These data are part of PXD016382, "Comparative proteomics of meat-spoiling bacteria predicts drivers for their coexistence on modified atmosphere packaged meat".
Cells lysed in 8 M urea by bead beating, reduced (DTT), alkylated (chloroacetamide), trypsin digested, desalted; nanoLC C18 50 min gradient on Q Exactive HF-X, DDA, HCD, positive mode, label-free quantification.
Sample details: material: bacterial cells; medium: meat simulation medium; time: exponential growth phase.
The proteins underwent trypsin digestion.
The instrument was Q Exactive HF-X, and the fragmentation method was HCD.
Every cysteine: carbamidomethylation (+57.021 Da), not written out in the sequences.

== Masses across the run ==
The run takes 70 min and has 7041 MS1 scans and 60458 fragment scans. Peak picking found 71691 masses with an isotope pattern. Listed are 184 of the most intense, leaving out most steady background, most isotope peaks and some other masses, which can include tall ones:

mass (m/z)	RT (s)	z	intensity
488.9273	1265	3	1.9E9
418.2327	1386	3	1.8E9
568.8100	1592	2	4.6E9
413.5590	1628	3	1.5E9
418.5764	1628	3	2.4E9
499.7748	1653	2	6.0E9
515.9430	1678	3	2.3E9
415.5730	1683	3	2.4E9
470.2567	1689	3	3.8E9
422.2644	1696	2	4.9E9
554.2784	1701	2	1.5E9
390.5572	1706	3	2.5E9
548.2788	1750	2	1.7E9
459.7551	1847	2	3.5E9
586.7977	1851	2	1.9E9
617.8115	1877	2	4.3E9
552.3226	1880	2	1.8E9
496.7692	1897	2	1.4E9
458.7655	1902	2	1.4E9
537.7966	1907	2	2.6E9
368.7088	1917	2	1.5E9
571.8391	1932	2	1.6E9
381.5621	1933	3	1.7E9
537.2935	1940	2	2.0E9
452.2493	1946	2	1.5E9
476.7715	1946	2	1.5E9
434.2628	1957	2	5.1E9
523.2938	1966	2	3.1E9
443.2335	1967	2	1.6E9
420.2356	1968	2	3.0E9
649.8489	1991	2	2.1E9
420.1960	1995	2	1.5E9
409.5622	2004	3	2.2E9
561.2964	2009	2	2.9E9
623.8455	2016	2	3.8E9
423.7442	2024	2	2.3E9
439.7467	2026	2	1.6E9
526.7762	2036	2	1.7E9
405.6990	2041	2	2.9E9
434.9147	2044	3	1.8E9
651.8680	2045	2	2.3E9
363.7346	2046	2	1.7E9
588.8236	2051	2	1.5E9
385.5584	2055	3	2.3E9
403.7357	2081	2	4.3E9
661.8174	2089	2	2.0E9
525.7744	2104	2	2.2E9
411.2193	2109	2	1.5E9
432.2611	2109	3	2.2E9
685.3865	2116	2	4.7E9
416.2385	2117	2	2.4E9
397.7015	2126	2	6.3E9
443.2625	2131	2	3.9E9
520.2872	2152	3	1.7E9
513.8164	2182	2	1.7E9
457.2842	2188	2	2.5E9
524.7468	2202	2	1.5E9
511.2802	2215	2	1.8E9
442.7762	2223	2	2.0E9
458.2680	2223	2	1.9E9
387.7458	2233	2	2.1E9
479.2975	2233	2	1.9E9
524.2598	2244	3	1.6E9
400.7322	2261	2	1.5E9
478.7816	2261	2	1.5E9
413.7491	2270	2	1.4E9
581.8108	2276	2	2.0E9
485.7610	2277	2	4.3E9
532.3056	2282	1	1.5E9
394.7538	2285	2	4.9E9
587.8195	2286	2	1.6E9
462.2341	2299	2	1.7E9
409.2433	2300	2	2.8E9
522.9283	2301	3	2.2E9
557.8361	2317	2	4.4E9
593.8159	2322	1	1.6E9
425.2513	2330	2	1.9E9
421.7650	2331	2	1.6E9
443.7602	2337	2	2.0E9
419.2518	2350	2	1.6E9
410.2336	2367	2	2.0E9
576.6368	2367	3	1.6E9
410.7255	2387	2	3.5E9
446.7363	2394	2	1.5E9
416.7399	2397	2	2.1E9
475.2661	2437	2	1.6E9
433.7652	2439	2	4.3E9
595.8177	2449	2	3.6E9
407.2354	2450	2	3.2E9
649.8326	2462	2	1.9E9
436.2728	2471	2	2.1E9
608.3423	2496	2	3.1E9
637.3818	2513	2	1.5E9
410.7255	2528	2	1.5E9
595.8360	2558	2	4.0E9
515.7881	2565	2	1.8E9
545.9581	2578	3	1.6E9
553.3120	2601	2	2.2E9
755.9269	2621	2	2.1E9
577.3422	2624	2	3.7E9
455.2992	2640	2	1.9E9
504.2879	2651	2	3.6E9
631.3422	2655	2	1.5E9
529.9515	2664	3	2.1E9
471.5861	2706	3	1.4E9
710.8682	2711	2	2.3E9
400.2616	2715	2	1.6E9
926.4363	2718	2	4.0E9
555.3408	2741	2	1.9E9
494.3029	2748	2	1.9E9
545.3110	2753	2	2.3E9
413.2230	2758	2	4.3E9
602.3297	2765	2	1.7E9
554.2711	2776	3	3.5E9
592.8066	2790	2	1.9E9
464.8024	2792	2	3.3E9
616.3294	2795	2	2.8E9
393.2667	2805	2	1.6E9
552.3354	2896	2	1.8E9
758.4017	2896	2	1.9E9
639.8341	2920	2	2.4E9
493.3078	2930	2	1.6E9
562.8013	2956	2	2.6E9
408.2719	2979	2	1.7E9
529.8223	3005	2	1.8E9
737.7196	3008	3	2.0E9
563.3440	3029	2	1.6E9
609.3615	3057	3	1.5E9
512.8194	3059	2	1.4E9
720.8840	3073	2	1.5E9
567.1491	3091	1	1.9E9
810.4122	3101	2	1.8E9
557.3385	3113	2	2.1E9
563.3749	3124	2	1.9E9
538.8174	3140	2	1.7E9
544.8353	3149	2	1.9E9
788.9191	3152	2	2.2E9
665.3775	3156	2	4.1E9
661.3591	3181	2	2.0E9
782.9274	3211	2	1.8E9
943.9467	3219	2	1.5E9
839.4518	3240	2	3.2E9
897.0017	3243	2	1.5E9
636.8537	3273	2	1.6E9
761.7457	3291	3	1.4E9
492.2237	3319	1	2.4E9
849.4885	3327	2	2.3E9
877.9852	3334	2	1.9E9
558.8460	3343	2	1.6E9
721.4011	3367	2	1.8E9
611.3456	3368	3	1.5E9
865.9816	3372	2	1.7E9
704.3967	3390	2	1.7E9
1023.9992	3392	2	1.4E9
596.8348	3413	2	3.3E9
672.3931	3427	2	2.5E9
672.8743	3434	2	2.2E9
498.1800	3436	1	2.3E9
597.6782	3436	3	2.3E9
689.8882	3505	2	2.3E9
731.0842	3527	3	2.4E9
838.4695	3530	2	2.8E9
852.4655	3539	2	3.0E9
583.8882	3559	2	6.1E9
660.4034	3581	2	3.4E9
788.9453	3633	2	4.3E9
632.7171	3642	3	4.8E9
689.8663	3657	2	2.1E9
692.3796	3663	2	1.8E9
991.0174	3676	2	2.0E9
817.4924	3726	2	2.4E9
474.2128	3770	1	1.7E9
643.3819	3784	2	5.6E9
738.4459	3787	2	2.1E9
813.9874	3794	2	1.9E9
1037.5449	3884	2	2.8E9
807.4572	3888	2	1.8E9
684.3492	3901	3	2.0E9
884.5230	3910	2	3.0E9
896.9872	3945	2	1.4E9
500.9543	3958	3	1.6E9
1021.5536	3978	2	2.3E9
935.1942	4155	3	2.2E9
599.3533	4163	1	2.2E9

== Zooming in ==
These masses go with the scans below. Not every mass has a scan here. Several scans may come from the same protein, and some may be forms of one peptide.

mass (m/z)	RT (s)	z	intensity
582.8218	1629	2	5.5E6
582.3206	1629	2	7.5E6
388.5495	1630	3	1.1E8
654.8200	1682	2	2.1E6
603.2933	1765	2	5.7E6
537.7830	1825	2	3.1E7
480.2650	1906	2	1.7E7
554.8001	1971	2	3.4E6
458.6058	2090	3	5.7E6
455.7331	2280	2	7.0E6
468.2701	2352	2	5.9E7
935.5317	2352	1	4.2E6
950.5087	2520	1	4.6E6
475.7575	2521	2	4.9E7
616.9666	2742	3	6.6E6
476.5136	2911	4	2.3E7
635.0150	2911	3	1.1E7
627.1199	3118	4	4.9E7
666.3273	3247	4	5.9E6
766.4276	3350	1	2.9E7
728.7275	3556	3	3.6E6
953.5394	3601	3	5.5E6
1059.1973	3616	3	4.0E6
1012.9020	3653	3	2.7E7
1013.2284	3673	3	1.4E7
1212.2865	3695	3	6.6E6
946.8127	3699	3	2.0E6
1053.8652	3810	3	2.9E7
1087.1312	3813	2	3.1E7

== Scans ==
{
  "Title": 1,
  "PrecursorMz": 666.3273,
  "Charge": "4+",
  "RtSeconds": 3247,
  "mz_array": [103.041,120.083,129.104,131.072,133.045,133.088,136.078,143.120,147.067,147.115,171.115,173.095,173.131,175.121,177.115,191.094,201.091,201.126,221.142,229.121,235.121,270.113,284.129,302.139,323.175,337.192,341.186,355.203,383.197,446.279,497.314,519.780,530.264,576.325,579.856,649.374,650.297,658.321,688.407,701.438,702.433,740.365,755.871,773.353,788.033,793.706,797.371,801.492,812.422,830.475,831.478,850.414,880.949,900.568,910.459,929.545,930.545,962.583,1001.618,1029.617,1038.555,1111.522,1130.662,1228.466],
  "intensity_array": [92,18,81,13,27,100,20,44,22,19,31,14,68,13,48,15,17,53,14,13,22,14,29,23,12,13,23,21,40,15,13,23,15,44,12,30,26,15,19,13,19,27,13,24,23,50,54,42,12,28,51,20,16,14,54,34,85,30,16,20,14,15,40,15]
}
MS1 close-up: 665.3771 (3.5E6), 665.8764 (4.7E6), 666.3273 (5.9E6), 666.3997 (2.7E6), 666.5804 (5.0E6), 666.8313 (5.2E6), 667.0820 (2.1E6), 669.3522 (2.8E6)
Peaks accounted for: 175.121 y1 +R, 650.297 y5, 797.371 y6 +F, 910.459 y7 +L, 1038.555 y8 +K, 519.780 y8^2, 576.325 y9^2 +I, 755.871 y12^2 +DED, 812.422 y13^2 +I, 880.949 y14^2 +H, 740.365 y18^3, 793.706 y19^3 +C, 850.414 y21^3 +GI, 171.115 b2 +LG, 143.120 a2, 120.083 immonium F, 133.045 immonium C(cam)
Candidate: LGICTNNEHIDEDIKLFNETMR
Probability correct: 99%
Source protein: Uncharacterized protein (CNY62_03800, A0A1D2LQ36)
Further peaks fit a co-eluting peptide: TVETVIEIGTLR [z=2] - 201.126 b2, 446.279 y4, 688.407 y6, 801.492 y7, 900.568 y8, 1001.618 y9, 1130.662 y10

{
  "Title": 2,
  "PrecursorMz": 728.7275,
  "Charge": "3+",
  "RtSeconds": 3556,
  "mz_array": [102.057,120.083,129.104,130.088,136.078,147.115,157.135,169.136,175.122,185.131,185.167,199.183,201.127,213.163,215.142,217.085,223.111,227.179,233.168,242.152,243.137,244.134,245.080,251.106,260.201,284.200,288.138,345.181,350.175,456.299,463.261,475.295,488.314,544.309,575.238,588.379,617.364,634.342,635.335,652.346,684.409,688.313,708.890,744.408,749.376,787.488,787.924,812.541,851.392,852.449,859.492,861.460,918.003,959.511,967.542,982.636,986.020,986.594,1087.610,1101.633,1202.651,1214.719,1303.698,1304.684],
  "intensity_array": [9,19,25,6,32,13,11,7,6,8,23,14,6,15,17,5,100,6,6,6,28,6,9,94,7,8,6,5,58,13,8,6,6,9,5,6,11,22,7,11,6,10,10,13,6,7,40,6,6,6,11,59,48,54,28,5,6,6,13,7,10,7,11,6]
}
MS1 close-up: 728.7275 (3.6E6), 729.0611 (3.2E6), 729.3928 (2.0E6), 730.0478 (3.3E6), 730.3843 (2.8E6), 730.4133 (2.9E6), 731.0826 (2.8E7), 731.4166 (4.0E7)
Peaks accounted for: 175.122 y1 +R, 634.342 y5, 749.376 y6 +D, 959.511 y8 +PI, 1087.610 y9 +K, 544.309 y9^2, 652.346 y11^2 +TD, 708.890 y12^2 +L, 744.408 y13^2 +A, 787.924 y14^2 +S, 861.460 y15^2 +F, 918.003 y16^2 +L, 967.542 y17^2 +V, 251.106 b2 +SY, 350.175 b3 +V, 463.261 b4 +L, 852.449 y15-18^2, 223.111 a2, 157.135 AL-28 internal, 185.131 AL internal, 185.167 VL-28 internal, 201.127 IS internal, 213.163 VL internal, 215.142 LT internal, 217.085 TD internal, 244.134 DK internal, 345.181 TDK internal, 120.083 immonium F, 136.078 immonium Y
Candidate: SYVLFSALTDKPIDQMISR
Probability correct: 99%
Source protein: Dihydrofolate synthase/folylpolyglutamate synthase (folC, A0A2X0R2X6)

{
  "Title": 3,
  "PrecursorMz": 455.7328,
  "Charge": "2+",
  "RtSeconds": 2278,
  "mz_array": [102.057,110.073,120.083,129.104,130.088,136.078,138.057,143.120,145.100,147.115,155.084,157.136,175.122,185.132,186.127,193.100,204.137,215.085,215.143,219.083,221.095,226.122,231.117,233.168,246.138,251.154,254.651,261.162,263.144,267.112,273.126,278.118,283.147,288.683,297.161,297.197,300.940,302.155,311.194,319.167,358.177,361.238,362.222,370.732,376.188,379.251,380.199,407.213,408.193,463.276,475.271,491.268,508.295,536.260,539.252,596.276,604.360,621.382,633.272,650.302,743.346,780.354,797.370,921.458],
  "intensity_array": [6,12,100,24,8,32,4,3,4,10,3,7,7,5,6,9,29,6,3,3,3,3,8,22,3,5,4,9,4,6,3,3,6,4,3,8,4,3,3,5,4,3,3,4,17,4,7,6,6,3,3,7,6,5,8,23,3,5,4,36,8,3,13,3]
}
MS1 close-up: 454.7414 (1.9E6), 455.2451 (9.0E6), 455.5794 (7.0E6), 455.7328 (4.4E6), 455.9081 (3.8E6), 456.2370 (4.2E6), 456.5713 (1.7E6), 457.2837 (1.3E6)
Against scan 1, this peptide measures about 1751.83 Da lighter. The peaks in common include that scan's y1, y5 and y6.
Peaks accounted for: 175.122 y1 +R, 407.213 y3 +TM, 536.260 y4 +E, 650.302 y5 +N, 797.370 y6 +F, 261.162 b2 +LF, 633.272 y5-17, 780.354 y6-17, 358.177 b3-17, 233.168 a2, 102.057 immonium E, 120.083 immonium F
Candidate: LFNETMR
Probability correct: 98%
Source protein: Uncharacterized protein (CNY62_03800, A0A1D2LQ36)
Further peaks fit a co-eluting peptide: KLHELFGYGDGK [z=3] - 147.115 y1, 204.137 y2, 319.167 y3, 376.188 y4, 379.251 b3, 508.295 b4, 539.252 y5, 596.276 y6, 621.382 b5, 743.346 y7

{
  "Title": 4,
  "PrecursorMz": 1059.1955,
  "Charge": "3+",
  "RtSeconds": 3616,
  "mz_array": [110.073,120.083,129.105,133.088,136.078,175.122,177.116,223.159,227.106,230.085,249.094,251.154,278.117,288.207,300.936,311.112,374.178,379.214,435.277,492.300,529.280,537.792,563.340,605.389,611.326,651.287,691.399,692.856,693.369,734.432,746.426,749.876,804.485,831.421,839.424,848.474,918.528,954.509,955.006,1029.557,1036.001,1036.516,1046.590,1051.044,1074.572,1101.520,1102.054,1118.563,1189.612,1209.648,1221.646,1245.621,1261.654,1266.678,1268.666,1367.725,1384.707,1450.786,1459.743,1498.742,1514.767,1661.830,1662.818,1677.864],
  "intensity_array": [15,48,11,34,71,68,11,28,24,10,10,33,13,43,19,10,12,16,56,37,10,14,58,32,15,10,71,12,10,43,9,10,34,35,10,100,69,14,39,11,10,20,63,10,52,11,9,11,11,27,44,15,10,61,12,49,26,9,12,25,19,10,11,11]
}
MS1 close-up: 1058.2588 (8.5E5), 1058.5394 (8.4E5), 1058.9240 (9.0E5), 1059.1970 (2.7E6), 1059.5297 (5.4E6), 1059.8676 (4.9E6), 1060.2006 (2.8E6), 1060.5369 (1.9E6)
Peaks accounted for: 175.122 y1 +R, 288.207 y2 +L, 435.277 y3 +F, 563.340 y4 +Q, 691.399 y5 +Q, 804.485 y6 +L, 918.528 y7 +N, 1046.590 y8 +Q, 1209.648 y9 +Y, 1266.678 y10 +G, 1367.725 y11 +T, 1514.767 y12 +M[Oxidation], 839.424 y13^2 +Y, 251.154 b2 +HI, 379.214 b4 +GA, 492.300 b5 +I, 605.389 b6 +I, 734.432 b7 +E, 848.474 b8 +N, 1074.572 b10 +PE, 537.792 b10^2, 1221.646 b11 +F, 611.326 b11^2, 1384.707 b12 +Y, 692.856 b12^2, 1498.742 b13 +N, 749.876 b13^2, 1661.830 b14 +Y, 831.421 b14^2, 1029.557 y8-17, 529.280 b10-17^2, 223.159 a2, 227.106 PE internal, 249.094 M[Oxidation]T internal, 278.117 YN internal, 311.112 YM[Oxidation] internal, 374.178 PEF internal, 651.287 PEFYN internal, 110.073 immonium H, 120.083 immonium F, 136.078 immonium Y
Candidate: HIGAIIENPEFYNYM[Oxidation]TGYQNLQQFLR
Probability correct: 99%
Source protein: ABC transporter ATP-binding protein (yhcH, A0A1D2JW17)

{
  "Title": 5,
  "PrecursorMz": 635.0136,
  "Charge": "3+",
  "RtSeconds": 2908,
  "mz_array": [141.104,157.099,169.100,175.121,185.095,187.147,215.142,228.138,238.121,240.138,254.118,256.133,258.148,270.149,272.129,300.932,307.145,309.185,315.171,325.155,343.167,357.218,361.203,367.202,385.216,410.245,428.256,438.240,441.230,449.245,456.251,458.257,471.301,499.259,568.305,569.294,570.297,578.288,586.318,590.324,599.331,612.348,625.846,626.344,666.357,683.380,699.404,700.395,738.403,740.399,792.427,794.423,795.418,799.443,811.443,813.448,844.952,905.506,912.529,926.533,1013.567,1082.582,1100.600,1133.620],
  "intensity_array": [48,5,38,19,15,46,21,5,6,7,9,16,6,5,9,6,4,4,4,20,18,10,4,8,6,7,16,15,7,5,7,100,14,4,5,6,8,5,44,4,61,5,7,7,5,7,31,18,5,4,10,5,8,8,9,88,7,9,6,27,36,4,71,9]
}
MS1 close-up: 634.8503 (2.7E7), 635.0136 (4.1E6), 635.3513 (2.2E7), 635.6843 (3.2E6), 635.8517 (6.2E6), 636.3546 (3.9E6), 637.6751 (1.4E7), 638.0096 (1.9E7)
Peaks accounted for: 175.121 y1 +R, 449.245 y3 +HH, 578.288 y4 +E, 792.427 y6 +TL, 905.506 y7 +I, 1133.620 y9 +DI, 738.403 y12^2 +DNI, 795.418 y13^2 +N, 844.952 y14^2 +V, 215.142 b2 +TL, 428.256 b4 +VN, 410.245 b4-18, 187.147 a2
Candidate: TLVNDNIDIITLEHHR
Probability correct: 99%
Source protein: ABC transporter ATP-binding protein (yhcH, A0A1D2JW17)
Further peaks fit a co-eluting peptide: GSLVLVGGDPGIGK [z=2] - 258.148 b3, 357.218 b4, 471.301 y5, 799.443 y9, 912.529 y10

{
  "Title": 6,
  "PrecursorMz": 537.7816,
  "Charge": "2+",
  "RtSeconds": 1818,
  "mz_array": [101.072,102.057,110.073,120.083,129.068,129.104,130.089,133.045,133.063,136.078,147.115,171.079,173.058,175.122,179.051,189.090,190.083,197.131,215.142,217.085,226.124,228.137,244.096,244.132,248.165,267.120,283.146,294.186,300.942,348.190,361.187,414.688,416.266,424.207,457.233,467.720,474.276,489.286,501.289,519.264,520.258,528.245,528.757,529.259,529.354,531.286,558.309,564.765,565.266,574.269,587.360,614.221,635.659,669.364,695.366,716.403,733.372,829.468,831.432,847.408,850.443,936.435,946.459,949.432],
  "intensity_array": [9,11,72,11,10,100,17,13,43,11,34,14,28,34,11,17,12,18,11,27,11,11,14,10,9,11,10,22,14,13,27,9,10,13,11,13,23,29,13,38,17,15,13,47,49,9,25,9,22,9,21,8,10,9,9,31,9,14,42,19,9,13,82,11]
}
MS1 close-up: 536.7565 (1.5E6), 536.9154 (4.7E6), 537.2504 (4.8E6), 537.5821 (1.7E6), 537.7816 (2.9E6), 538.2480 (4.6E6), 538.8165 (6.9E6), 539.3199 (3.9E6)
Peaks accounted for: 175.122 y1 +R, 361.187 y3 +GE, 474.276 y4 +I, 587.360 y5 +L, 294.186 y5^2, 716.403 y6 +E, 831.432 y7 +D, 946.459 y8 +D, 244.132 b2 +KD, 226.124 b2-18, 102.057 immonium E
Candidate: KDDELIGER
Probability correct: 99%
Source protein: Uncharacterized protein (CNY62_03800, A0A1D2LQ36)

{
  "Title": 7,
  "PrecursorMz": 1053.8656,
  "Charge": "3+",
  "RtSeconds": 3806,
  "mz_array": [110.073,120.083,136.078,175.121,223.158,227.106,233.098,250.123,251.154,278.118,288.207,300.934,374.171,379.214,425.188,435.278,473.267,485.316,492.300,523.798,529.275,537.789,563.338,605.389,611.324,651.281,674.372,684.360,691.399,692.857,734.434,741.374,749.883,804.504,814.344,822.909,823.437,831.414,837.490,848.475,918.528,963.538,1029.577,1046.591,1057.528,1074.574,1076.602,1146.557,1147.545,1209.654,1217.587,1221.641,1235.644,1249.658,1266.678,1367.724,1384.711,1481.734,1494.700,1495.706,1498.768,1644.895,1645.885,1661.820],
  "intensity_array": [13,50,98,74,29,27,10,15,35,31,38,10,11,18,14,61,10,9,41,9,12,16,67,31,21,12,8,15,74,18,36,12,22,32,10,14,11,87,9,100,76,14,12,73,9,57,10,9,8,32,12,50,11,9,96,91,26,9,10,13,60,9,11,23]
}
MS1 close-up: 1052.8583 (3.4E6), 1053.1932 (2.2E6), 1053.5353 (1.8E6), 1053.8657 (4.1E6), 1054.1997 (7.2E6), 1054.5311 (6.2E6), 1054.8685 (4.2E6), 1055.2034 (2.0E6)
Relative to scan 4, this peptide measures about 15.99 Da lighter. The peaks in common include scan 4's y3, y4, y5, y7, y8, y9, y10 and y11. Shifted by that mass: that scan's y12 to 1498.768.
Peaks accounted for: 175.121 y1 +R, 288.207 y2 +L, 435.278 y3 +F, 563.338 y4 +Q, 691.399 y5 +Q, 918.528 y7 +NL, 1046.591 y8 +Q, 523.798 y8^2, 1209.654 y9 +Y, 1266.678 y10 +G, 1367.724 y11 +T, 684.360 y11^2, 1498.768 y12 +M, 251.154 b2 +HI, 379.214 b4 +GA, 492.300 b5 +I, 605.389 b6 +I, 734.434 b7 +E, 848.475 b8 +N, 473.267 b9^2 +P, 1074.574 b10 +E, 537.789 b10^2, 1221.641 b11 +F, 611.324 b11^2, 1384.711 b12 +Y, 692.857 b12^2, 749.883 b13^2 +N, 1661.820 b14 +Y, 831.414 b14^2, 674.372 y5-17, 1249.658 y10-17, 741.374 y12-17^2, 822.909 y13-17^2, 1147.545 y18-18^2, 529.275 b10-17^2, 1481.734 b13-17, 223.158 a2, 227.106 PE internal, 233.098 MT internal, 250.123 YN-28 internal, 278.118 YN internal, 425.188 FYN internal, 110.073 immonium H, 120.083 immonium F, 136.078 immonium Y
Candidate: HIGAIIENPEFYNYMTGYQNLQQFLR
Probability correct: 99%
Source protein: ABC transporter ATP-binding protein (yhcH, A0A1D2JW17)

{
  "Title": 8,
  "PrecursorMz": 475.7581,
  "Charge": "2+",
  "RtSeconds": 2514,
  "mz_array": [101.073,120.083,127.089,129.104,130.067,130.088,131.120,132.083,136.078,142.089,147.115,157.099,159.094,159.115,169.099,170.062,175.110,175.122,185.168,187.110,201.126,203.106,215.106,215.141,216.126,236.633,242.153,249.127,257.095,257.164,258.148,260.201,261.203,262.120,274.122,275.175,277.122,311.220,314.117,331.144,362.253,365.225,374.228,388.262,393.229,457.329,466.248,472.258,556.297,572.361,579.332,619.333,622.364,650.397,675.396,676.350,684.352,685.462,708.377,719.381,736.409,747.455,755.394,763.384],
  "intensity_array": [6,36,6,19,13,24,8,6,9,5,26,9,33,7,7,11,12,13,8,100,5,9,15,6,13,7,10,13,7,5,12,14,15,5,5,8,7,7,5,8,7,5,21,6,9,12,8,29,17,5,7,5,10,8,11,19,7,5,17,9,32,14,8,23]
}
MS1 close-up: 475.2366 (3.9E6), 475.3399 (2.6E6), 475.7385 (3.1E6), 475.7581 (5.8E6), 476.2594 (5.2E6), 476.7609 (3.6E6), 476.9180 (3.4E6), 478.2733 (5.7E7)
Peaks accounted for: 147.115 y1 +K, 275.175 y2 +Q, 388.262 y3 +L, 622.364 y5 +FS, 736.409 y6 +N, 215.106 b2 +DV, 129.104 y1-18, 130.088 y1-17, 257.164 y2-18, 258.148 y2-17, 719.381 y6-17, 187.110 a2, 101.073 immonium Q, 120.083 immonium F
Candidate: DVNFSLQK
Probability correct: 98%
Source protein: ABC transporter ATP-binding protein (yhcH, A0A1D2JW17)
Further peaks fit a co-eluting peptide: WSGFPAER [z=2] - 175.122 y1, 274.122 b2, 331.144 b3, 472.258 y4, 619.333 y5, 676.350 y6, 763.384 y7

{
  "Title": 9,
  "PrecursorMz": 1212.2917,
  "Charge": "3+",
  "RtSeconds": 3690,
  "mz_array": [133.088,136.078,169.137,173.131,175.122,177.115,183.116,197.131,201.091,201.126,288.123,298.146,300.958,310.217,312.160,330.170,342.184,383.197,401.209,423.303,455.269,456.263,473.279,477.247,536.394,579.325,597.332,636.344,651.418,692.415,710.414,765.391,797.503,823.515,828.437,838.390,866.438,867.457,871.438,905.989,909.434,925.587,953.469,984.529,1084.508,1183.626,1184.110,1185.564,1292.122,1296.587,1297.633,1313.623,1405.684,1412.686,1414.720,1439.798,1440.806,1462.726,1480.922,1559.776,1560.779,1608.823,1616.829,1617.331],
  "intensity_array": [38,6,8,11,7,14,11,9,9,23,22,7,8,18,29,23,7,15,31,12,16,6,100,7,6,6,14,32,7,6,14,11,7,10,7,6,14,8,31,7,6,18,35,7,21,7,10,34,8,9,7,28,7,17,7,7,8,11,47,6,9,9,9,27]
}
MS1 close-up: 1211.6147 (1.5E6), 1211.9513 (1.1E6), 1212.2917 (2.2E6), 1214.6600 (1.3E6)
Peaks accounted for: 473.279 y4, 636.344 y5 +Y, 765.391 y6 +E, 383.197 y6^2, 866.438 y7 +T, 953.469 y8 +S, 1084.508 y9 +M, 1185.564 y10 +T, 1313.623 y11 +Q, 1412.686 y12 +V, 1616.829 y29^2, 201.126 b2 +LS, 330.170 b3 +E, 401.209 b4 +A, 597.332 b6 +PV, 710.414 b7 +L, 455.269 y4-18, 1296.587 y11-17, 1559.776 y28-17^2, 183.116 b2-18, 312.160 b3-18, 579.325 b6-18, 692.415 b7-18, 828.437 b16-18^2, 173.131 a2, 169.137 PV-28 internal, 197.131 PV internal, 201.091 EA internal, 288.123 SEA internal, 298.146 EAP internal, 310.217 PVL internal, 423.303 PVLI internal, 651.418 PVLIID internal, 136.078 immonium Y, 1617.331 y29^2 13C
Candidate: LSEAPVLIIDGAHNNEGIETFVQTMSTEYPTQK at M+2
Probability correct: 90%

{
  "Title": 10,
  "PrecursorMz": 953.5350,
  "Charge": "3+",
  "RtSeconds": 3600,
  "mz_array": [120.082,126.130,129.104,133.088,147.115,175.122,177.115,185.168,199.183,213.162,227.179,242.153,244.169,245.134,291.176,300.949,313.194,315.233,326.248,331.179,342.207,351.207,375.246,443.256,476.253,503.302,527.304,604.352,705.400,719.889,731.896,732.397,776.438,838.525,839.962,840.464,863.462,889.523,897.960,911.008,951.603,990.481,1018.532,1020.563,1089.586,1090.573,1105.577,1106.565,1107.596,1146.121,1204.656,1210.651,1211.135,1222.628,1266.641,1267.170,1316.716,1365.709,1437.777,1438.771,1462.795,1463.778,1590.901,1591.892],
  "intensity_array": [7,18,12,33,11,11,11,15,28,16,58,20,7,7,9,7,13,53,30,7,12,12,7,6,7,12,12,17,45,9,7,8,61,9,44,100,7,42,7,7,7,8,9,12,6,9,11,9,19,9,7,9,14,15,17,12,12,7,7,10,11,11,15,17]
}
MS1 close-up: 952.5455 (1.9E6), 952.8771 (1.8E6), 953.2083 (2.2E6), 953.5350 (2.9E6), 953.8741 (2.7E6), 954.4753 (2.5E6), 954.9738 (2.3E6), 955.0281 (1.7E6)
Peaks accounted for: 175.122 y1 +R, 375.246 y3 +TV, 503.302 y4 +Q, 604.352 y5 +T, 705.400 y6 +T, 776.438 y7 +A, 889.523 y8 +L, 1020.563 y9 +M, 1107.596 y10 +S, 1222.628 y11 +D, 897.960 y16^2, 1146.121 y21^2, 1210.651 y22^2 +E, 1267.170 y23^2 +L, 1316.716 y24^2 +V, 227.179 b2 +LL, 326.248 b3 +V, 838.525 b8, 951.603 b9 +I, 1089.586 y10-18, 1090.573 y10-17, 911.008 b17-18^2, 199.183 a2, 342.207 VLE internal
Candidate: LLVLENGVIIKDESLDSMLATTQTVR
Probability correct: 99%
Source protein: ABC transporter ATP-binding protein (yhcH, A0A1D2JW17)

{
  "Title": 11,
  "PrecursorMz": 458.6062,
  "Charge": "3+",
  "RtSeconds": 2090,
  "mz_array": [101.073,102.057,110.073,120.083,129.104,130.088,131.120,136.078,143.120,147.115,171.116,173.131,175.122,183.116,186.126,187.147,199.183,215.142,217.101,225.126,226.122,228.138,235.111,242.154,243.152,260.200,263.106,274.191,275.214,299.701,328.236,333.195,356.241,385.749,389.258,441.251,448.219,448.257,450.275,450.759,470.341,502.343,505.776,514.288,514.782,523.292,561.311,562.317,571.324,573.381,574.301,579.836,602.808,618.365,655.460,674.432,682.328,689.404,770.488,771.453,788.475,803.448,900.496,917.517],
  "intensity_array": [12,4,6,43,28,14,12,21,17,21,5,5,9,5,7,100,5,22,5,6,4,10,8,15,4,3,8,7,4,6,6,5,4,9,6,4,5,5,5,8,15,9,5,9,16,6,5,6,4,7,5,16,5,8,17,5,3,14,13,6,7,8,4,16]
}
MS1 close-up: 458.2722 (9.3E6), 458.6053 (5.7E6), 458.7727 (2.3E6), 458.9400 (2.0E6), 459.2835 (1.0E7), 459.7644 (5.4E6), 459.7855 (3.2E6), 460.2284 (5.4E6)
Peaks accounted for: 147.115 y1 +K, 275.214 y2 +K, 389.258 y3 +N, 502.343 y4 +L, 573.381 y5 +A, 674.432 y6 +T, 788.475 y7 +N, 917.517 y8 +E, 523.292 y9^2 +Q, 579.836 y10^2 +L, 215.142 b2 +TL, 129.104 y1-18, 130.088 y1-17, 771.453 y7-17, 900.496 y8-17, 514.288 y9-18^2, 514.782 y9-17^2, 571.324 y10-17^2, 187.147 a2, 101.073 immonium Q, 102.057 immonium E
Candidate: TLLQENTALNKK at M+1
Probability correct: 99%
Source protein: DUF5068 domain-containing protein (CNY62_04765, A0A291BX06)

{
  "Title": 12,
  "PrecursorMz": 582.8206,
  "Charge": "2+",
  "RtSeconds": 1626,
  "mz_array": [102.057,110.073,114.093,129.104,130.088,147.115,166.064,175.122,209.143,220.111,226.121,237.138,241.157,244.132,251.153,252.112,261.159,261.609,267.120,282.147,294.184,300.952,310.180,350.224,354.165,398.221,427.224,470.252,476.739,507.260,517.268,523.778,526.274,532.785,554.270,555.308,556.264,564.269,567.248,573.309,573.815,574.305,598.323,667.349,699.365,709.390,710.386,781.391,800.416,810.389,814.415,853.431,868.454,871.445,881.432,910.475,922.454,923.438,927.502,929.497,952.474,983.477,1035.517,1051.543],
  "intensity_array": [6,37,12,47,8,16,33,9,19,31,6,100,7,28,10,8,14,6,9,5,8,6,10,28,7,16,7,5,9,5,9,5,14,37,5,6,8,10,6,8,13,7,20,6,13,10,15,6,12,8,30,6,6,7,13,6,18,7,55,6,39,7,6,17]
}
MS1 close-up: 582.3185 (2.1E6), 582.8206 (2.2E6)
Peaks accounted for: 147.115 y1 +K, 261.159 y2 +N, 398.221 y3 +H, 814.415 y7, 927.502 y8 +L, 532.785 y9^2 +H, 237.138 b2 +VH, 350.224 b3 +L, 129.104 y1-18, 130.088 y1-17, 244.132 y2-17, 910.475 y8-17, 523.778 y9-18^2, 209.143 a2, 573.309 precursor-18^2, 251.153 HL internal, 252.112 HN internal, 110.073 immonium H, 573.815 precursor-18^2 13C
Candidate: VHLTDSIHNK at M+1
Probability correct: 99%
Source protein: ABC transporter ATP-binding protein (yhcH, A0A1D2JW17)

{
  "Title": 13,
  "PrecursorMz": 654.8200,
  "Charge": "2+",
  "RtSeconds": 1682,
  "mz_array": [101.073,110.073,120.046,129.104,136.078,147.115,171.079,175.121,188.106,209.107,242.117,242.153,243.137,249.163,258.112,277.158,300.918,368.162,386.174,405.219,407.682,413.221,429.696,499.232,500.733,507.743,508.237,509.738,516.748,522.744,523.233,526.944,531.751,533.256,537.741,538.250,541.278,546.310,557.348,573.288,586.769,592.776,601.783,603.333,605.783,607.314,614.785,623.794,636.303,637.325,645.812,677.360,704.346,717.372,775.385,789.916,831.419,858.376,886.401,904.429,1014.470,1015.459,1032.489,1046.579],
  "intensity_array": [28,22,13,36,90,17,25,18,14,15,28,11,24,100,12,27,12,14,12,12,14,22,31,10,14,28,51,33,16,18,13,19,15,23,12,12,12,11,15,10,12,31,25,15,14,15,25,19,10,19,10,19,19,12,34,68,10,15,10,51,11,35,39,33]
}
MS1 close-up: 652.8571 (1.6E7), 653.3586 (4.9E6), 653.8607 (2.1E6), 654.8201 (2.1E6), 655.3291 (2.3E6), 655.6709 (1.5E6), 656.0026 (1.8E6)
Peaks accounted for: 147.115 y1 +K, 413.221 y3 +HE, 541.278 y4 +Q, 704.346 y5 +Y, 775.385 y6 +A, 904.429 y7 +E, 1032.489 y8 +Q, 516.748 y8^2, 573.288 y9^2 +L, 277.158 b2 +YL, 405.219 b3 +Q, 129.104 y1-18, 1014.470 y8-18, 507.743 y8-18^2, 508.237 b8-18^2, 249.163 a2, 645.812 precursor-18^2, 242.153 LQ internal, 258.112 QE internal, 101.073 immonium Q, 110.073 immonium H, 136.078 immonium Y
Candidate: YLQEAYQHEK
Probability correct: 90%
Source protein: Uncharacterized protein (CNY62_03800, A0A1D2LQ36)

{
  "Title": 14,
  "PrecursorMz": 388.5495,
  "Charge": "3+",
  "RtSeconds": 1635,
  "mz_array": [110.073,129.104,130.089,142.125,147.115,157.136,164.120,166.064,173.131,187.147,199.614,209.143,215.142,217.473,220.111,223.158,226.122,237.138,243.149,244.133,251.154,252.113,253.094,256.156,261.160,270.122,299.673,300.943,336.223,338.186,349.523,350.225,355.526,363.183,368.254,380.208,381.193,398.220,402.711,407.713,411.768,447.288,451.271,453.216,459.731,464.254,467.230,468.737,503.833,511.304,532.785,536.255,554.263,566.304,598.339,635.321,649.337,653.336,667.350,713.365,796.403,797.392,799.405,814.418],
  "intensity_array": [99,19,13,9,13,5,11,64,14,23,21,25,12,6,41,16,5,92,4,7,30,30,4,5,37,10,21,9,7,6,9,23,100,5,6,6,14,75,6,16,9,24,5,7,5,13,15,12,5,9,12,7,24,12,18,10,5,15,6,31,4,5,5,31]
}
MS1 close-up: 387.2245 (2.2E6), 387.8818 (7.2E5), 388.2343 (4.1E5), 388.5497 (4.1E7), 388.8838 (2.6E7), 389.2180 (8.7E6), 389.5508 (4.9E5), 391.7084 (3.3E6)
Peaks accounted for: 147.115 y1 +K, 261.160 y2 +N, 398.220 y3 +H, 199.614 y3^2, 511.304 y4 +I, 256.156 y4^2, 598.339 y5 +S, 299.673 y5^2, 713.365 y6 +D, 814.418 y7 +T, 407.713 y7^2, 464.254 y8^2 +L, 532.785 y9^2 +H, 355.526 y9^3, 237.138 b2 +VH, 350.225 b3 +L, 451.271 b4 +T, 566.304 b5 +D, 653.336 b6 +S, 129.104 y1-18, 130.089 y1-17, 243.149 y2-18, 244.133 y2-17, 380.208 y3-18, 381.193 y3-17, 796.403 y7-18, 797.392 y7-17, 635.321 b6-18, 209.143 a2, 187.147 LT-28 internal, 215.142 LT internal, 223.158 HL-28 internal, 251.154 HL internal, 252.113 HN internal, 338.186 SIH internal, 453.216 DSIH internal, 467.230 HLTD internal, 110.073 immonium H
Candidate: VHLTDSIHNK
Probability correct: 99%
Source protein: ABC transporter ATP-binding protein (yhcH, A0A1D2JW17)

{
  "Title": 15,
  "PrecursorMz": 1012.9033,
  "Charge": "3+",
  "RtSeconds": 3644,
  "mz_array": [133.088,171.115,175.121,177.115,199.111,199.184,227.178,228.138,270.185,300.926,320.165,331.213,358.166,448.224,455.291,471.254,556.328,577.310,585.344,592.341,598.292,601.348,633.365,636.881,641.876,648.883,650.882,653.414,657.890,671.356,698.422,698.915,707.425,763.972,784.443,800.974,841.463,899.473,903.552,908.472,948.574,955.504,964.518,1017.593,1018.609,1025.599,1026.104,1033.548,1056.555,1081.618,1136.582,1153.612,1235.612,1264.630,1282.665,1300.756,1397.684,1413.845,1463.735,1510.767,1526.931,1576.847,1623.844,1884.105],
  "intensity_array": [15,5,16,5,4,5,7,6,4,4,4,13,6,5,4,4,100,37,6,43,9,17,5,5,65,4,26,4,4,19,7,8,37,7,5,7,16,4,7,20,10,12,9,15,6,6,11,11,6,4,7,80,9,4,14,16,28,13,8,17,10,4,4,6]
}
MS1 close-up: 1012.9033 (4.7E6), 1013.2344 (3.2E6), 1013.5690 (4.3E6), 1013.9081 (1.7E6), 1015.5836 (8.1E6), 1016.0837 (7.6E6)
Peaks accounted for: 175.121 y1 +R, 331.213 y3 +GV, 556.328 y5 +PQ, 671.356 y6 +D, 784.443 y7 +L, 841.463 y8 +G, 955.504 y9 +N, 1056.555 y10 +T, 1153.612 y11 +P, 577.310 y11^2, 1282.665 y12 +E, 1397.684 y13 +D, 1510.767 y14 +L, 1623.844 y15 +I, 171.115 b2 +LG, 270.185 b3 +V, 903.552 b9, 1017.593 b10 +N, 601.348 b12^2 +PS, 1300.756 b13 +V, 650.882 b13^2, 1413.845 b14 +L, 707.425 b14^2, 1526.931 b15 +I, 763.972 b15^2, 1136.582 y11-17, 592.341 b12-18^2, 641.876 b13-18^2, 698.422 b14-18^2, 698.915 b14-17^2, 199.111 PT internal, 199.184 IL-28 internal, 227.178 IL internal, 228.138 GVA internal, 358.166 LDE internal, 455.291 LILD internal, 471.254 ILDE internal, 598.292 PTNGLD internal
Candidate: LGVAQAILHNPSVLILDEPTNGLDPQGVR
Probability correct: 99%
Source protein: ABC transporter ATP-binding protein (yhcH, A0A1D2JW17)
Further peaks fit a co-eluting peptide: GYVQINISDPFTDIEGVR [z=2] - 320.165 b3, 448.224 b4, 1033.548 y9, 1235.612 y11

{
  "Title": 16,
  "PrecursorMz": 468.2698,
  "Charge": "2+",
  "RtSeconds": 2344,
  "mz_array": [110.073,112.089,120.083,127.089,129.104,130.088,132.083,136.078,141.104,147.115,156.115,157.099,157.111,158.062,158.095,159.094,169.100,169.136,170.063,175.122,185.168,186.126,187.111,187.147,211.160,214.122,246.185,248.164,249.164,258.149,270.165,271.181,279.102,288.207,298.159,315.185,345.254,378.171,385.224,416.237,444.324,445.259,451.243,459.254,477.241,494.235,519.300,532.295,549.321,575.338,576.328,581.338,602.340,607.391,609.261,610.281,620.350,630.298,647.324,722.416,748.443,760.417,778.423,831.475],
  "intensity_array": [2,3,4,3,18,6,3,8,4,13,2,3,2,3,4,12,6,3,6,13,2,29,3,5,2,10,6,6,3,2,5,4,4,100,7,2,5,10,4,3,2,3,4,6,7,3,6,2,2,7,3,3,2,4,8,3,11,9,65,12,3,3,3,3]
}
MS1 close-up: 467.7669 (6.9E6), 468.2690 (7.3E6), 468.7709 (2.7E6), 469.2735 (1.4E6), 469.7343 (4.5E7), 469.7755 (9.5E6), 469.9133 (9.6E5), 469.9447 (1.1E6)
Peaks accounted for: 147.115 y1 +K, 246.185 y2 +V, 345.254 y3 +V, 444.324 y4 +V, 607.391 y5 +Y, 722.416 y6 +D, 214.122 b2 +NV, 129.104 y1-18, 130.088 y1-17, 186.126 a2, 378.171 VDY internal, 477.241 VDYV internal, 136.078 immonium Y
Candidate: NVDYVVVK
Probability correct: 99%
Source protein: GMP reductase (guaC, A0A1D2KGK5)

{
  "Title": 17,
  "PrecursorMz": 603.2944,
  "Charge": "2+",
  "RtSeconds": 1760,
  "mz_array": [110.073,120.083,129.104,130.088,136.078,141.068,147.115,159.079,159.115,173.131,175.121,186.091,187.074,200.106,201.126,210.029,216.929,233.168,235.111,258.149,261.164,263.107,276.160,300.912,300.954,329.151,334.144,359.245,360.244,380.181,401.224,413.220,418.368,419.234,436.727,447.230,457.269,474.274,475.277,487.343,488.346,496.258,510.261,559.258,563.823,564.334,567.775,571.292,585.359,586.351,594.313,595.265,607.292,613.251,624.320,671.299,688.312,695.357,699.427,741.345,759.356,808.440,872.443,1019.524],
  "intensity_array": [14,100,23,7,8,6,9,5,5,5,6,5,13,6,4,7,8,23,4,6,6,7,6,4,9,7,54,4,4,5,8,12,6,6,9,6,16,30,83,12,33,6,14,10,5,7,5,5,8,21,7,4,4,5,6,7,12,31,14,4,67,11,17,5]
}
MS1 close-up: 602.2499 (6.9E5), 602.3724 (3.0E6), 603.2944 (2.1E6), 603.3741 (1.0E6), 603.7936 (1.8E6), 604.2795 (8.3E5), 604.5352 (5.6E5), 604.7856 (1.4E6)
Peaks accounted for: 147.115 y1 +K, 276.160 y2 +E, 413.220 y3 +H, 688.312 y5 +QM[Oxidation], 759.356 y6 +A, 380.181 y6^2, 872.443 y7 +I, 436.727 y7^2, 1019.524 y8 +F, 510.261 y8^2, 567.775 y9^2 +D, 187.074 b2 +AD, 334.144 b3 +F, 447.230 b4 +I, 129.104 y1-18, 130.088 y1-17, 258.149 y2-18, 496.258 y4-64, 624.320 y5-64, 671.299 y5-17, 695.357 y6-64, 741.345 y6-18, 808.440 y7-64, 559.258 y9-17^2, 159.079 a2, 419.234 a4, 571.292 precursor-64^2, 200.106 AQ internal, 233.168 FI-28 internal, 235.111 DF-28 internal, 261.164 FI internal, 263.107 DF internal, 110.073 immonium H, 120.083 immonium F
Candidate: ADFIAQM[Oxidation]HEK
Probability correct: 99%
Source protein: GMP reductase (guaC, A0A1D2KGK5)

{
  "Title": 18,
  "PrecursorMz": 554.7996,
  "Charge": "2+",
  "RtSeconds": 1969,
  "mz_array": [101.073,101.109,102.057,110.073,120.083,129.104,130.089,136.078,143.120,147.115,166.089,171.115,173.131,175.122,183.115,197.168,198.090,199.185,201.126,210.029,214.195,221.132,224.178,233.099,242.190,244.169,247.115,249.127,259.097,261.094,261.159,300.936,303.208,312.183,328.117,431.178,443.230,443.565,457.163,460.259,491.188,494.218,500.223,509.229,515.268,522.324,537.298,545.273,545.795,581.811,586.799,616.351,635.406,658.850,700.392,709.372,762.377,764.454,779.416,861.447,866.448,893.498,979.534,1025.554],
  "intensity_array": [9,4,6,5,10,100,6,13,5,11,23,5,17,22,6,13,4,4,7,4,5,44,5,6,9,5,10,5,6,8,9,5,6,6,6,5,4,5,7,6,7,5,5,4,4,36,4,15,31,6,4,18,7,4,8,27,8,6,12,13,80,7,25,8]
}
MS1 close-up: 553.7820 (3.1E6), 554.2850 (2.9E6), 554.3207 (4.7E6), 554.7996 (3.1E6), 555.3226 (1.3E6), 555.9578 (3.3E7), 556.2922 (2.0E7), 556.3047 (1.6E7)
Peaks accounted for: 175.122 y1 +R, 312.183 y2 +H, 522.324 y4 +PL, 635.406 y5 +L, 764.454 y6 +E, 893.498 y7 +E, 198.090 b2-18, 328.117 b3-17, 457.163 b4-17, 101.073 a1, 545.795 precursor-18^2, 102.057 immonium E, 110.073 immonium H
Candidate: QSEELPLHR
Probability correct: 99%
Source protein: Uncharacterized protein (CNY62_03800, A0A1D2LQ36)
Further peaks fit a co-eluting peptide: KISYGVGVER [z=2] - 242.190 b2, 460.259 y4, 616.351 y6, 779.416 y7, 866.448 y8, 979.534 y9

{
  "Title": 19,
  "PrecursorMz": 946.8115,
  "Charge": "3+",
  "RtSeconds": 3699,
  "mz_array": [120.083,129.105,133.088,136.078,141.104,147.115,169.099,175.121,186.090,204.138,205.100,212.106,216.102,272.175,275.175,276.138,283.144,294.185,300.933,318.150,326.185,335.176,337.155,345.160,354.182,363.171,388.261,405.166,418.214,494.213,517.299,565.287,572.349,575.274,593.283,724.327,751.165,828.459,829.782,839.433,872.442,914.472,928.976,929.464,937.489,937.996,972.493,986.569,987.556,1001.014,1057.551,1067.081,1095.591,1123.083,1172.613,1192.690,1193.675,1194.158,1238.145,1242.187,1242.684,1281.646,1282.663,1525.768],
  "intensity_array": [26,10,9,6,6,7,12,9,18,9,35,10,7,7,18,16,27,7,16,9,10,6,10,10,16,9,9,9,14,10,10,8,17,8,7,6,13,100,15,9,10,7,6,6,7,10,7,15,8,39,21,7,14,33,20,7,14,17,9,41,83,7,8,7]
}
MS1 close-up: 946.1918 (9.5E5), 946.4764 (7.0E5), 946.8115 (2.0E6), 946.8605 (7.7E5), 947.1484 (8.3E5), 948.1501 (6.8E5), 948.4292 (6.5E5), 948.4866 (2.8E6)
Peaks accounted for: 147.115 y1 +K, 204.138 y2 +G, 275.175 y3 +A, 388.261 y4 +I, 517.299 y5 +E, 986.569 y10, 1525.768 y15, 872.442 y17^2 +FA, 928.976 y18^2 +L, 972.493 y19^2 +S, 1001.014 y20^2 +G, 1057.551 y21^2 +I, 1123.083 y22^2 +M, 1172.613 y23^2 +V, 1238.145 y24^2 +M, 1281.646 y25^2 +S, 205.100 b2 +FG, 276.138 b3 +A, 363.171 b4 +S, 494.213 b5 +M, 593.283 b6 +V, 724.327 b7 +M, 129.105 y1-18, 345.160 b4-18, 575.274 b6-18, 335.176 a4, 565.287 a6, 216.102 GAS internal, 318.150 SMV internal, 120.083 immonium F
Candidate: FGASMVMIGSLFAGHEESPGTTIEIAGK at M+1
Probability correct: 99%
Source protein: GMP reductase (guaC, A0A1D2KGK5)

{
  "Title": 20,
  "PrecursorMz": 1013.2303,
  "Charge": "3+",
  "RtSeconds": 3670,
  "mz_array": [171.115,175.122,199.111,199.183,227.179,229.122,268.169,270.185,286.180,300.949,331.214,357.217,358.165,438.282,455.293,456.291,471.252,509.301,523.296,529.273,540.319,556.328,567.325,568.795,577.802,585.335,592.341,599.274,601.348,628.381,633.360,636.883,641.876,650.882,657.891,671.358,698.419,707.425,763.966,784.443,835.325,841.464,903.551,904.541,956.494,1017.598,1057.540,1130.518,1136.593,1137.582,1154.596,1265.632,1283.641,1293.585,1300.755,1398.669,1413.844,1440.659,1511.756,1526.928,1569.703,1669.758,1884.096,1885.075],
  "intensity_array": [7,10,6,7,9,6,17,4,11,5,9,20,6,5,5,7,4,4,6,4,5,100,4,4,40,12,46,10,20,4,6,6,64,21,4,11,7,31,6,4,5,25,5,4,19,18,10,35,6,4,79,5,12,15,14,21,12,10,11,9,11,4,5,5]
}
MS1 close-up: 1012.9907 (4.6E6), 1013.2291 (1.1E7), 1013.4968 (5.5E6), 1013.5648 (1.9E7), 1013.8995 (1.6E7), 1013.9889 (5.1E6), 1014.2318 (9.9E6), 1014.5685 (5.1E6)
Compared with scan 15, this peptide measures about 0.98 Da heavier. The peaks in common include that scan's b15, b15^2, y1, y3, y5, y6, y7 and y8. Moved by the same mass, divided by the ion's charge: scan 15's y9 to 956.494, y10 to 1057.540, y11 to 1154.596, y11^2 to 577.802, y12 to 1283.641.
Peaks accounted for: 175.122 y1 +R, 331.214 y3 +GV, 556.328 y5 +PQ, 671.358 y6 +D, 784.443 y7 +L, 841.464 y8 +G, 956.494 y9 +N[Deamidated], 1057.540 y10 +T, 529.273 y10^2, 1154.596 y11 +P, 577.802 y11^2, 1283.641 y12 +E, 1398.669 y13 +D, 1511.756 y14 +L, 1136.593 y21^2, 171.115 b2 +LG, 270.185 b3 +V, 540.319 b6 +AQA, 903.551 b9 +ILH, 1017.598 b10 +N, 509.301 b10^2, 601.348 b12^2 +PS, 1300.755 b13 +V, 650.882 b13^2, 1413.844 b14 +L, 707.425 b14^2, 1526.928 b15 +I, 763.966 b15^2, 1884.096 b18 +LDE, 568.795 y11-18^2, 1265.632 y12-18, 523.296 b6-17, 592.341 b12-18^2, 641.876 b13-18^2, 698.419 b14-18^2, 199.111 PT internal, 199.183 IL-28 internal, 227.179 IL internal, 229.122 LD internal, 358.165 LDE internal, 455.293 LILD internal, 471.252 ILDE internal, 599.274 PTN[Deamidated]GLD internal
Candidate: LGVAQAILHNPSVLILDEPTN[Deamidated]GLDPQGVR
Probability correct: 99%
Source protein: ABC transporter ATP-binding protein (yhcH, A0A1D2JW17)

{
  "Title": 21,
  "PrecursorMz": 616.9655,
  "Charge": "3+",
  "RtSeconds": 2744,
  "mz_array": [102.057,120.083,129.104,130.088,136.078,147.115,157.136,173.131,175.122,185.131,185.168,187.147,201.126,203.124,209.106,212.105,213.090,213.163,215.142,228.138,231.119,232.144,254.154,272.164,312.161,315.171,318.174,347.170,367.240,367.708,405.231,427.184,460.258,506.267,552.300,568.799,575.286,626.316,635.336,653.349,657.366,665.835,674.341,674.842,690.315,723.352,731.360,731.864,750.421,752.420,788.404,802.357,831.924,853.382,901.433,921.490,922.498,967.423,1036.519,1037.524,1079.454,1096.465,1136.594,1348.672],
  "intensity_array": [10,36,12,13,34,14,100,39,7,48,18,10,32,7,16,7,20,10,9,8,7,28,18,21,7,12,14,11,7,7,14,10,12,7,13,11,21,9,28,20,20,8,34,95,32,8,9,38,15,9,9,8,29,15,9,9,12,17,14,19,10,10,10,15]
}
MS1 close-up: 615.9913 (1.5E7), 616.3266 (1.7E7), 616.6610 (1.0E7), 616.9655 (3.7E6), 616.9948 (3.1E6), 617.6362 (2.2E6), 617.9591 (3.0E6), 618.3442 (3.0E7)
Peaks accounted for: 175.122 y1 +R, 232.144 y2 +G, 347.170 y3 +D, 460.258 y4 +I, 575.286 y5 +D, 690.315 y6 +D, 853.382 y7 +Y, 967.423 y8 +N, 1096.465 y9 +E, 209.106 b2 +HA, 405.231 b4 +PV, 552.300 b5 +F, 653.349 b6 +T, 752.420 b7 +V, 635.336 b6-18, 318.174 b6-18^2, 367.708 b7-18^2, 102.057 immonium E, 120.083 immonium F, 136.078 immonium Y
Candidate: HAPVFTVENYDDIDGR at M+1
Probability correct: 99%
Source protein: Uncharacterized protein (CNY62_03800, A0A1D2LQ36)

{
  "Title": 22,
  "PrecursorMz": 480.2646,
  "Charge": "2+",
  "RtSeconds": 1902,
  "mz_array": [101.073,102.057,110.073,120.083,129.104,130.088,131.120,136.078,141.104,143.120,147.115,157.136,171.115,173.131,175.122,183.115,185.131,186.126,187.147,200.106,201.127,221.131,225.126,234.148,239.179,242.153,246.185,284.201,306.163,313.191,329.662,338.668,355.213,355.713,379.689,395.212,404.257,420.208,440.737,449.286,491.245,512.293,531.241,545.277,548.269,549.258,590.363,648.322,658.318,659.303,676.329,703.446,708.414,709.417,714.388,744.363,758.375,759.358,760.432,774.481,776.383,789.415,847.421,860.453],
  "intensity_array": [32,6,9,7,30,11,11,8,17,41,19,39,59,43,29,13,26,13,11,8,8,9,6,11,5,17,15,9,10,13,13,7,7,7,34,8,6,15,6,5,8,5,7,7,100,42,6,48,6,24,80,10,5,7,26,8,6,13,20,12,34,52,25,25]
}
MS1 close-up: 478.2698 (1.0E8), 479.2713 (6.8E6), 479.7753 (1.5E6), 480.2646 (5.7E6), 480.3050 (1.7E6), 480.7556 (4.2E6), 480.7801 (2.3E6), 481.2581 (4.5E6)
Peaks accounted for: 175.122 y1 +R, 306.163 y2 +M, 491.245 y4 +NA, 548.269 y5 +G, 676.329 y6 +Q, 338.668 y6^2, 789.415 y7 +L, 395.212 y7^2, 860.453 y8 +A, 171.115 b2 +VA, 284.201 b3 +L, 531.241 y5-17, 659.303 y6-17, 143.120 a2, 313.191 ALQ internal, 101.073 immonium Q
Candidate: VALQGNAMR
Probability correct: 99%
Source protein: Uncharacterized protein (CNY62_03800, A0A1D2LQ36)

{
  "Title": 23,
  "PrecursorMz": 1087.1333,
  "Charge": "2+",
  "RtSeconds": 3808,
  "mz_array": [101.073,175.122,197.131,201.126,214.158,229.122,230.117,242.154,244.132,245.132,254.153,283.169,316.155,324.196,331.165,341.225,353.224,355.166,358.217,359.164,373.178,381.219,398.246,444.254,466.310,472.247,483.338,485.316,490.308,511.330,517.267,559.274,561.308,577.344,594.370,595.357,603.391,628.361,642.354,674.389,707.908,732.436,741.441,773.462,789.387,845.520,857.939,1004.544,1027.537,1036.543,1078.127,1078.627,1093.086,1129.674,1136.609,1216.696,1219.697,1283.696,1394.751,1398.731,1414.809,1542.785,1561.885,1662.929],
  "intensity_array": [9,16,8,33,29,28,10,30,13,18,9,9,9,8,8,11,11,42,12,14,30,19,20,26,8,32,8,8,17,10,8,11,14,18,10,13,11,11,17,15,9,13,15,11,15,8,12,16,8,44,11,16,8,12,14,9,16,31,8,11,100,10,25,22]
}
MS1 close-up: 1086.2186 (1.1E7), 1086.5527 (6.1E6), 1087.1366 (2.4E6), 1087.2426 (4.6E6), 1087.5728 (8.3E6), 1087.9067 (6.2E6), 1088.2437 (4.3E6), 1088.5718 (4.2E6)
Peaks accounted for: 175.122 y1 +R, 561.308 y5, 674.389 y6 +L, 773.462 y7 +V, 1129.674 y11, 1216.696 y12 +S, 1414.809 y14 +PT, 707.908 y14^2, 1561.885 y15 +F, 1662.929 y16 +T, 242.154 b2 +QI, 341.225 b3 +V, 398.246 b4 +G, 511.330 b5 +L, 358.217 y3-17, 324.196 b3-17, 381.219 b4-17, 594.370 b6-18, 595.357 b6-17, 741.441 b7-18, 101.073 a1, 214.158 a2, 483.338 a5, 1078.127 precursor-18^2, 201.126 SI internal, 245.132 FP internal, 1078.627 precursor-18^2 13C
Candidate: QIVGLTFPTSGSIVVLGETVR
Probability correct: 99%
Source protein: ABC transporter ATP-binding protein (yhcH, A0A1D2JW17)

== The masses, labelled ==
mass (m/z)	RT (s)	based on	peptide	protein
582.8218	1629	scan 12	VHLTDSIHNK at M+1	yhcH
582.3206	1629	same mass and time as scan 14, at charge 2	VHLTDSIHNK	yhcH
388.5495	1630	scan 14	VHLTDSIHNK	yhcH
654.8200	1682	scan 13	YLQEAYQHEK	Uncharacterized protein (A0A1D2LQ36)
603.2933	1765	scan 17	ADFIAQM[Oxidation]HEK	guaC
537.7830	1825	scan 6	KDDELIGER	Uncharacterized protein (A0A1D2LQ36)
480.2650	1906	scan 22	VALQGNAMR	Uncharacterized protein (A0A1D2LQ36)
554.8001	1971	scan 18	QSEELPLHR	Uncharacterized protein (A0A1D2LQ36)
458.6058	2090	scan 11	TLLQENTALNKK at M+1	DUF5068 domain-containing protein (A0A291BX06)
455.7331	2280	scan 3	LFNETMR	Uncharacterized protein (A0A1D2LQ36)
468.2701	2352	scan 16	NVDYVVVK	guaC
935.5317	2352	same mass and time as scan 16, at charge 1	NVDYVVVK	guaC
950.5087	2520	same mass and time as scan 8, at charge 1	DVNFSLQK	yhcH
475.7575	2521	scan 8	DVNFSLQK	yhcH
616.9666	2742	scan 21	HAPVFTVENYDDIDGR at M+1	Uncharacterized protein (A0A1D2LQ36)
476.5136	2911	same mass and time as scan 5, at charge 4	TLVNDNIDIITLEHHR	yhcH
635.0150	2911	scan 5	TLVNDNIDIITLEHHR	yhcH
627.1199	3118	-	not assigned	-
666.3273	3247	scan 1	LGICTNNEHIDEDIKLFNETMR	Uncharacterized protein (A0A1D2LQ36)
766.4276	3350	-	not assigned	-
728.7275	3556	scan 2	SYVLFSALTDKPIDQMISR	folC
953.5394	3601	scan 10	LLVLENGVIIKDESLDSMLATTQTVR	yhcH
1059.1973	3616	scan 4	HIGAIIENPEFYNYM[Oxidation]TGYQNLQQFLR	yhcH
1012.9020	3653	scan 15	LGVAQAILHNPSVLILDEPTNGLDPQGVR	yhcH
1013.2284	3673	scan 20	LGVAQAILHNPSVLILDEPTN[Deamidated]GLDPQGVR	yhcH
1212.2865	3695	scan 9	LSEAPVLIIDGAHNNEGIETFVQTMSTEYPTQK at M+2	-
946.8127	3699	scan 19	FGASMVMIGSLFAGHEESPGTTIEIAGK at M+1	guaC
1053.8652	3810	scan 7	HIGAIIENPEFYNYMTGYQNLQQFLR	yhcH
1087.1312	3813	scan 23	QIVGLTFPTSGSIVVLGETVR	yhcH

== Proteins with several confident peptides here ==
- Scans 1, 3, 6, 13, 18, 21 and 22: 7 peptides of Uncharacterized protein (CNY62_03800, A0A1D2LQ36). These scans cover residues 9-24, 65-73, 87-96 and 108-147 of its 159 residues.
- Scans 4, 5, 7, 8, 10, 12, 14, 15, 20 and 23: 7 peptides of ABC transporter ATP-binding protein (yhcH, A0A1D2JW17). These scans cover residues 24-31, 51-71, 80-105, 123-132, 144-172, 206-231 and 273-288 of its 305 residues.
- Scans 16, 17 and 19: 3 peptides of GMP reductase (guaC, A0A1D2KGK5). These scans cover residues 75-84, 222-249 and 310-317 of its 324 residues.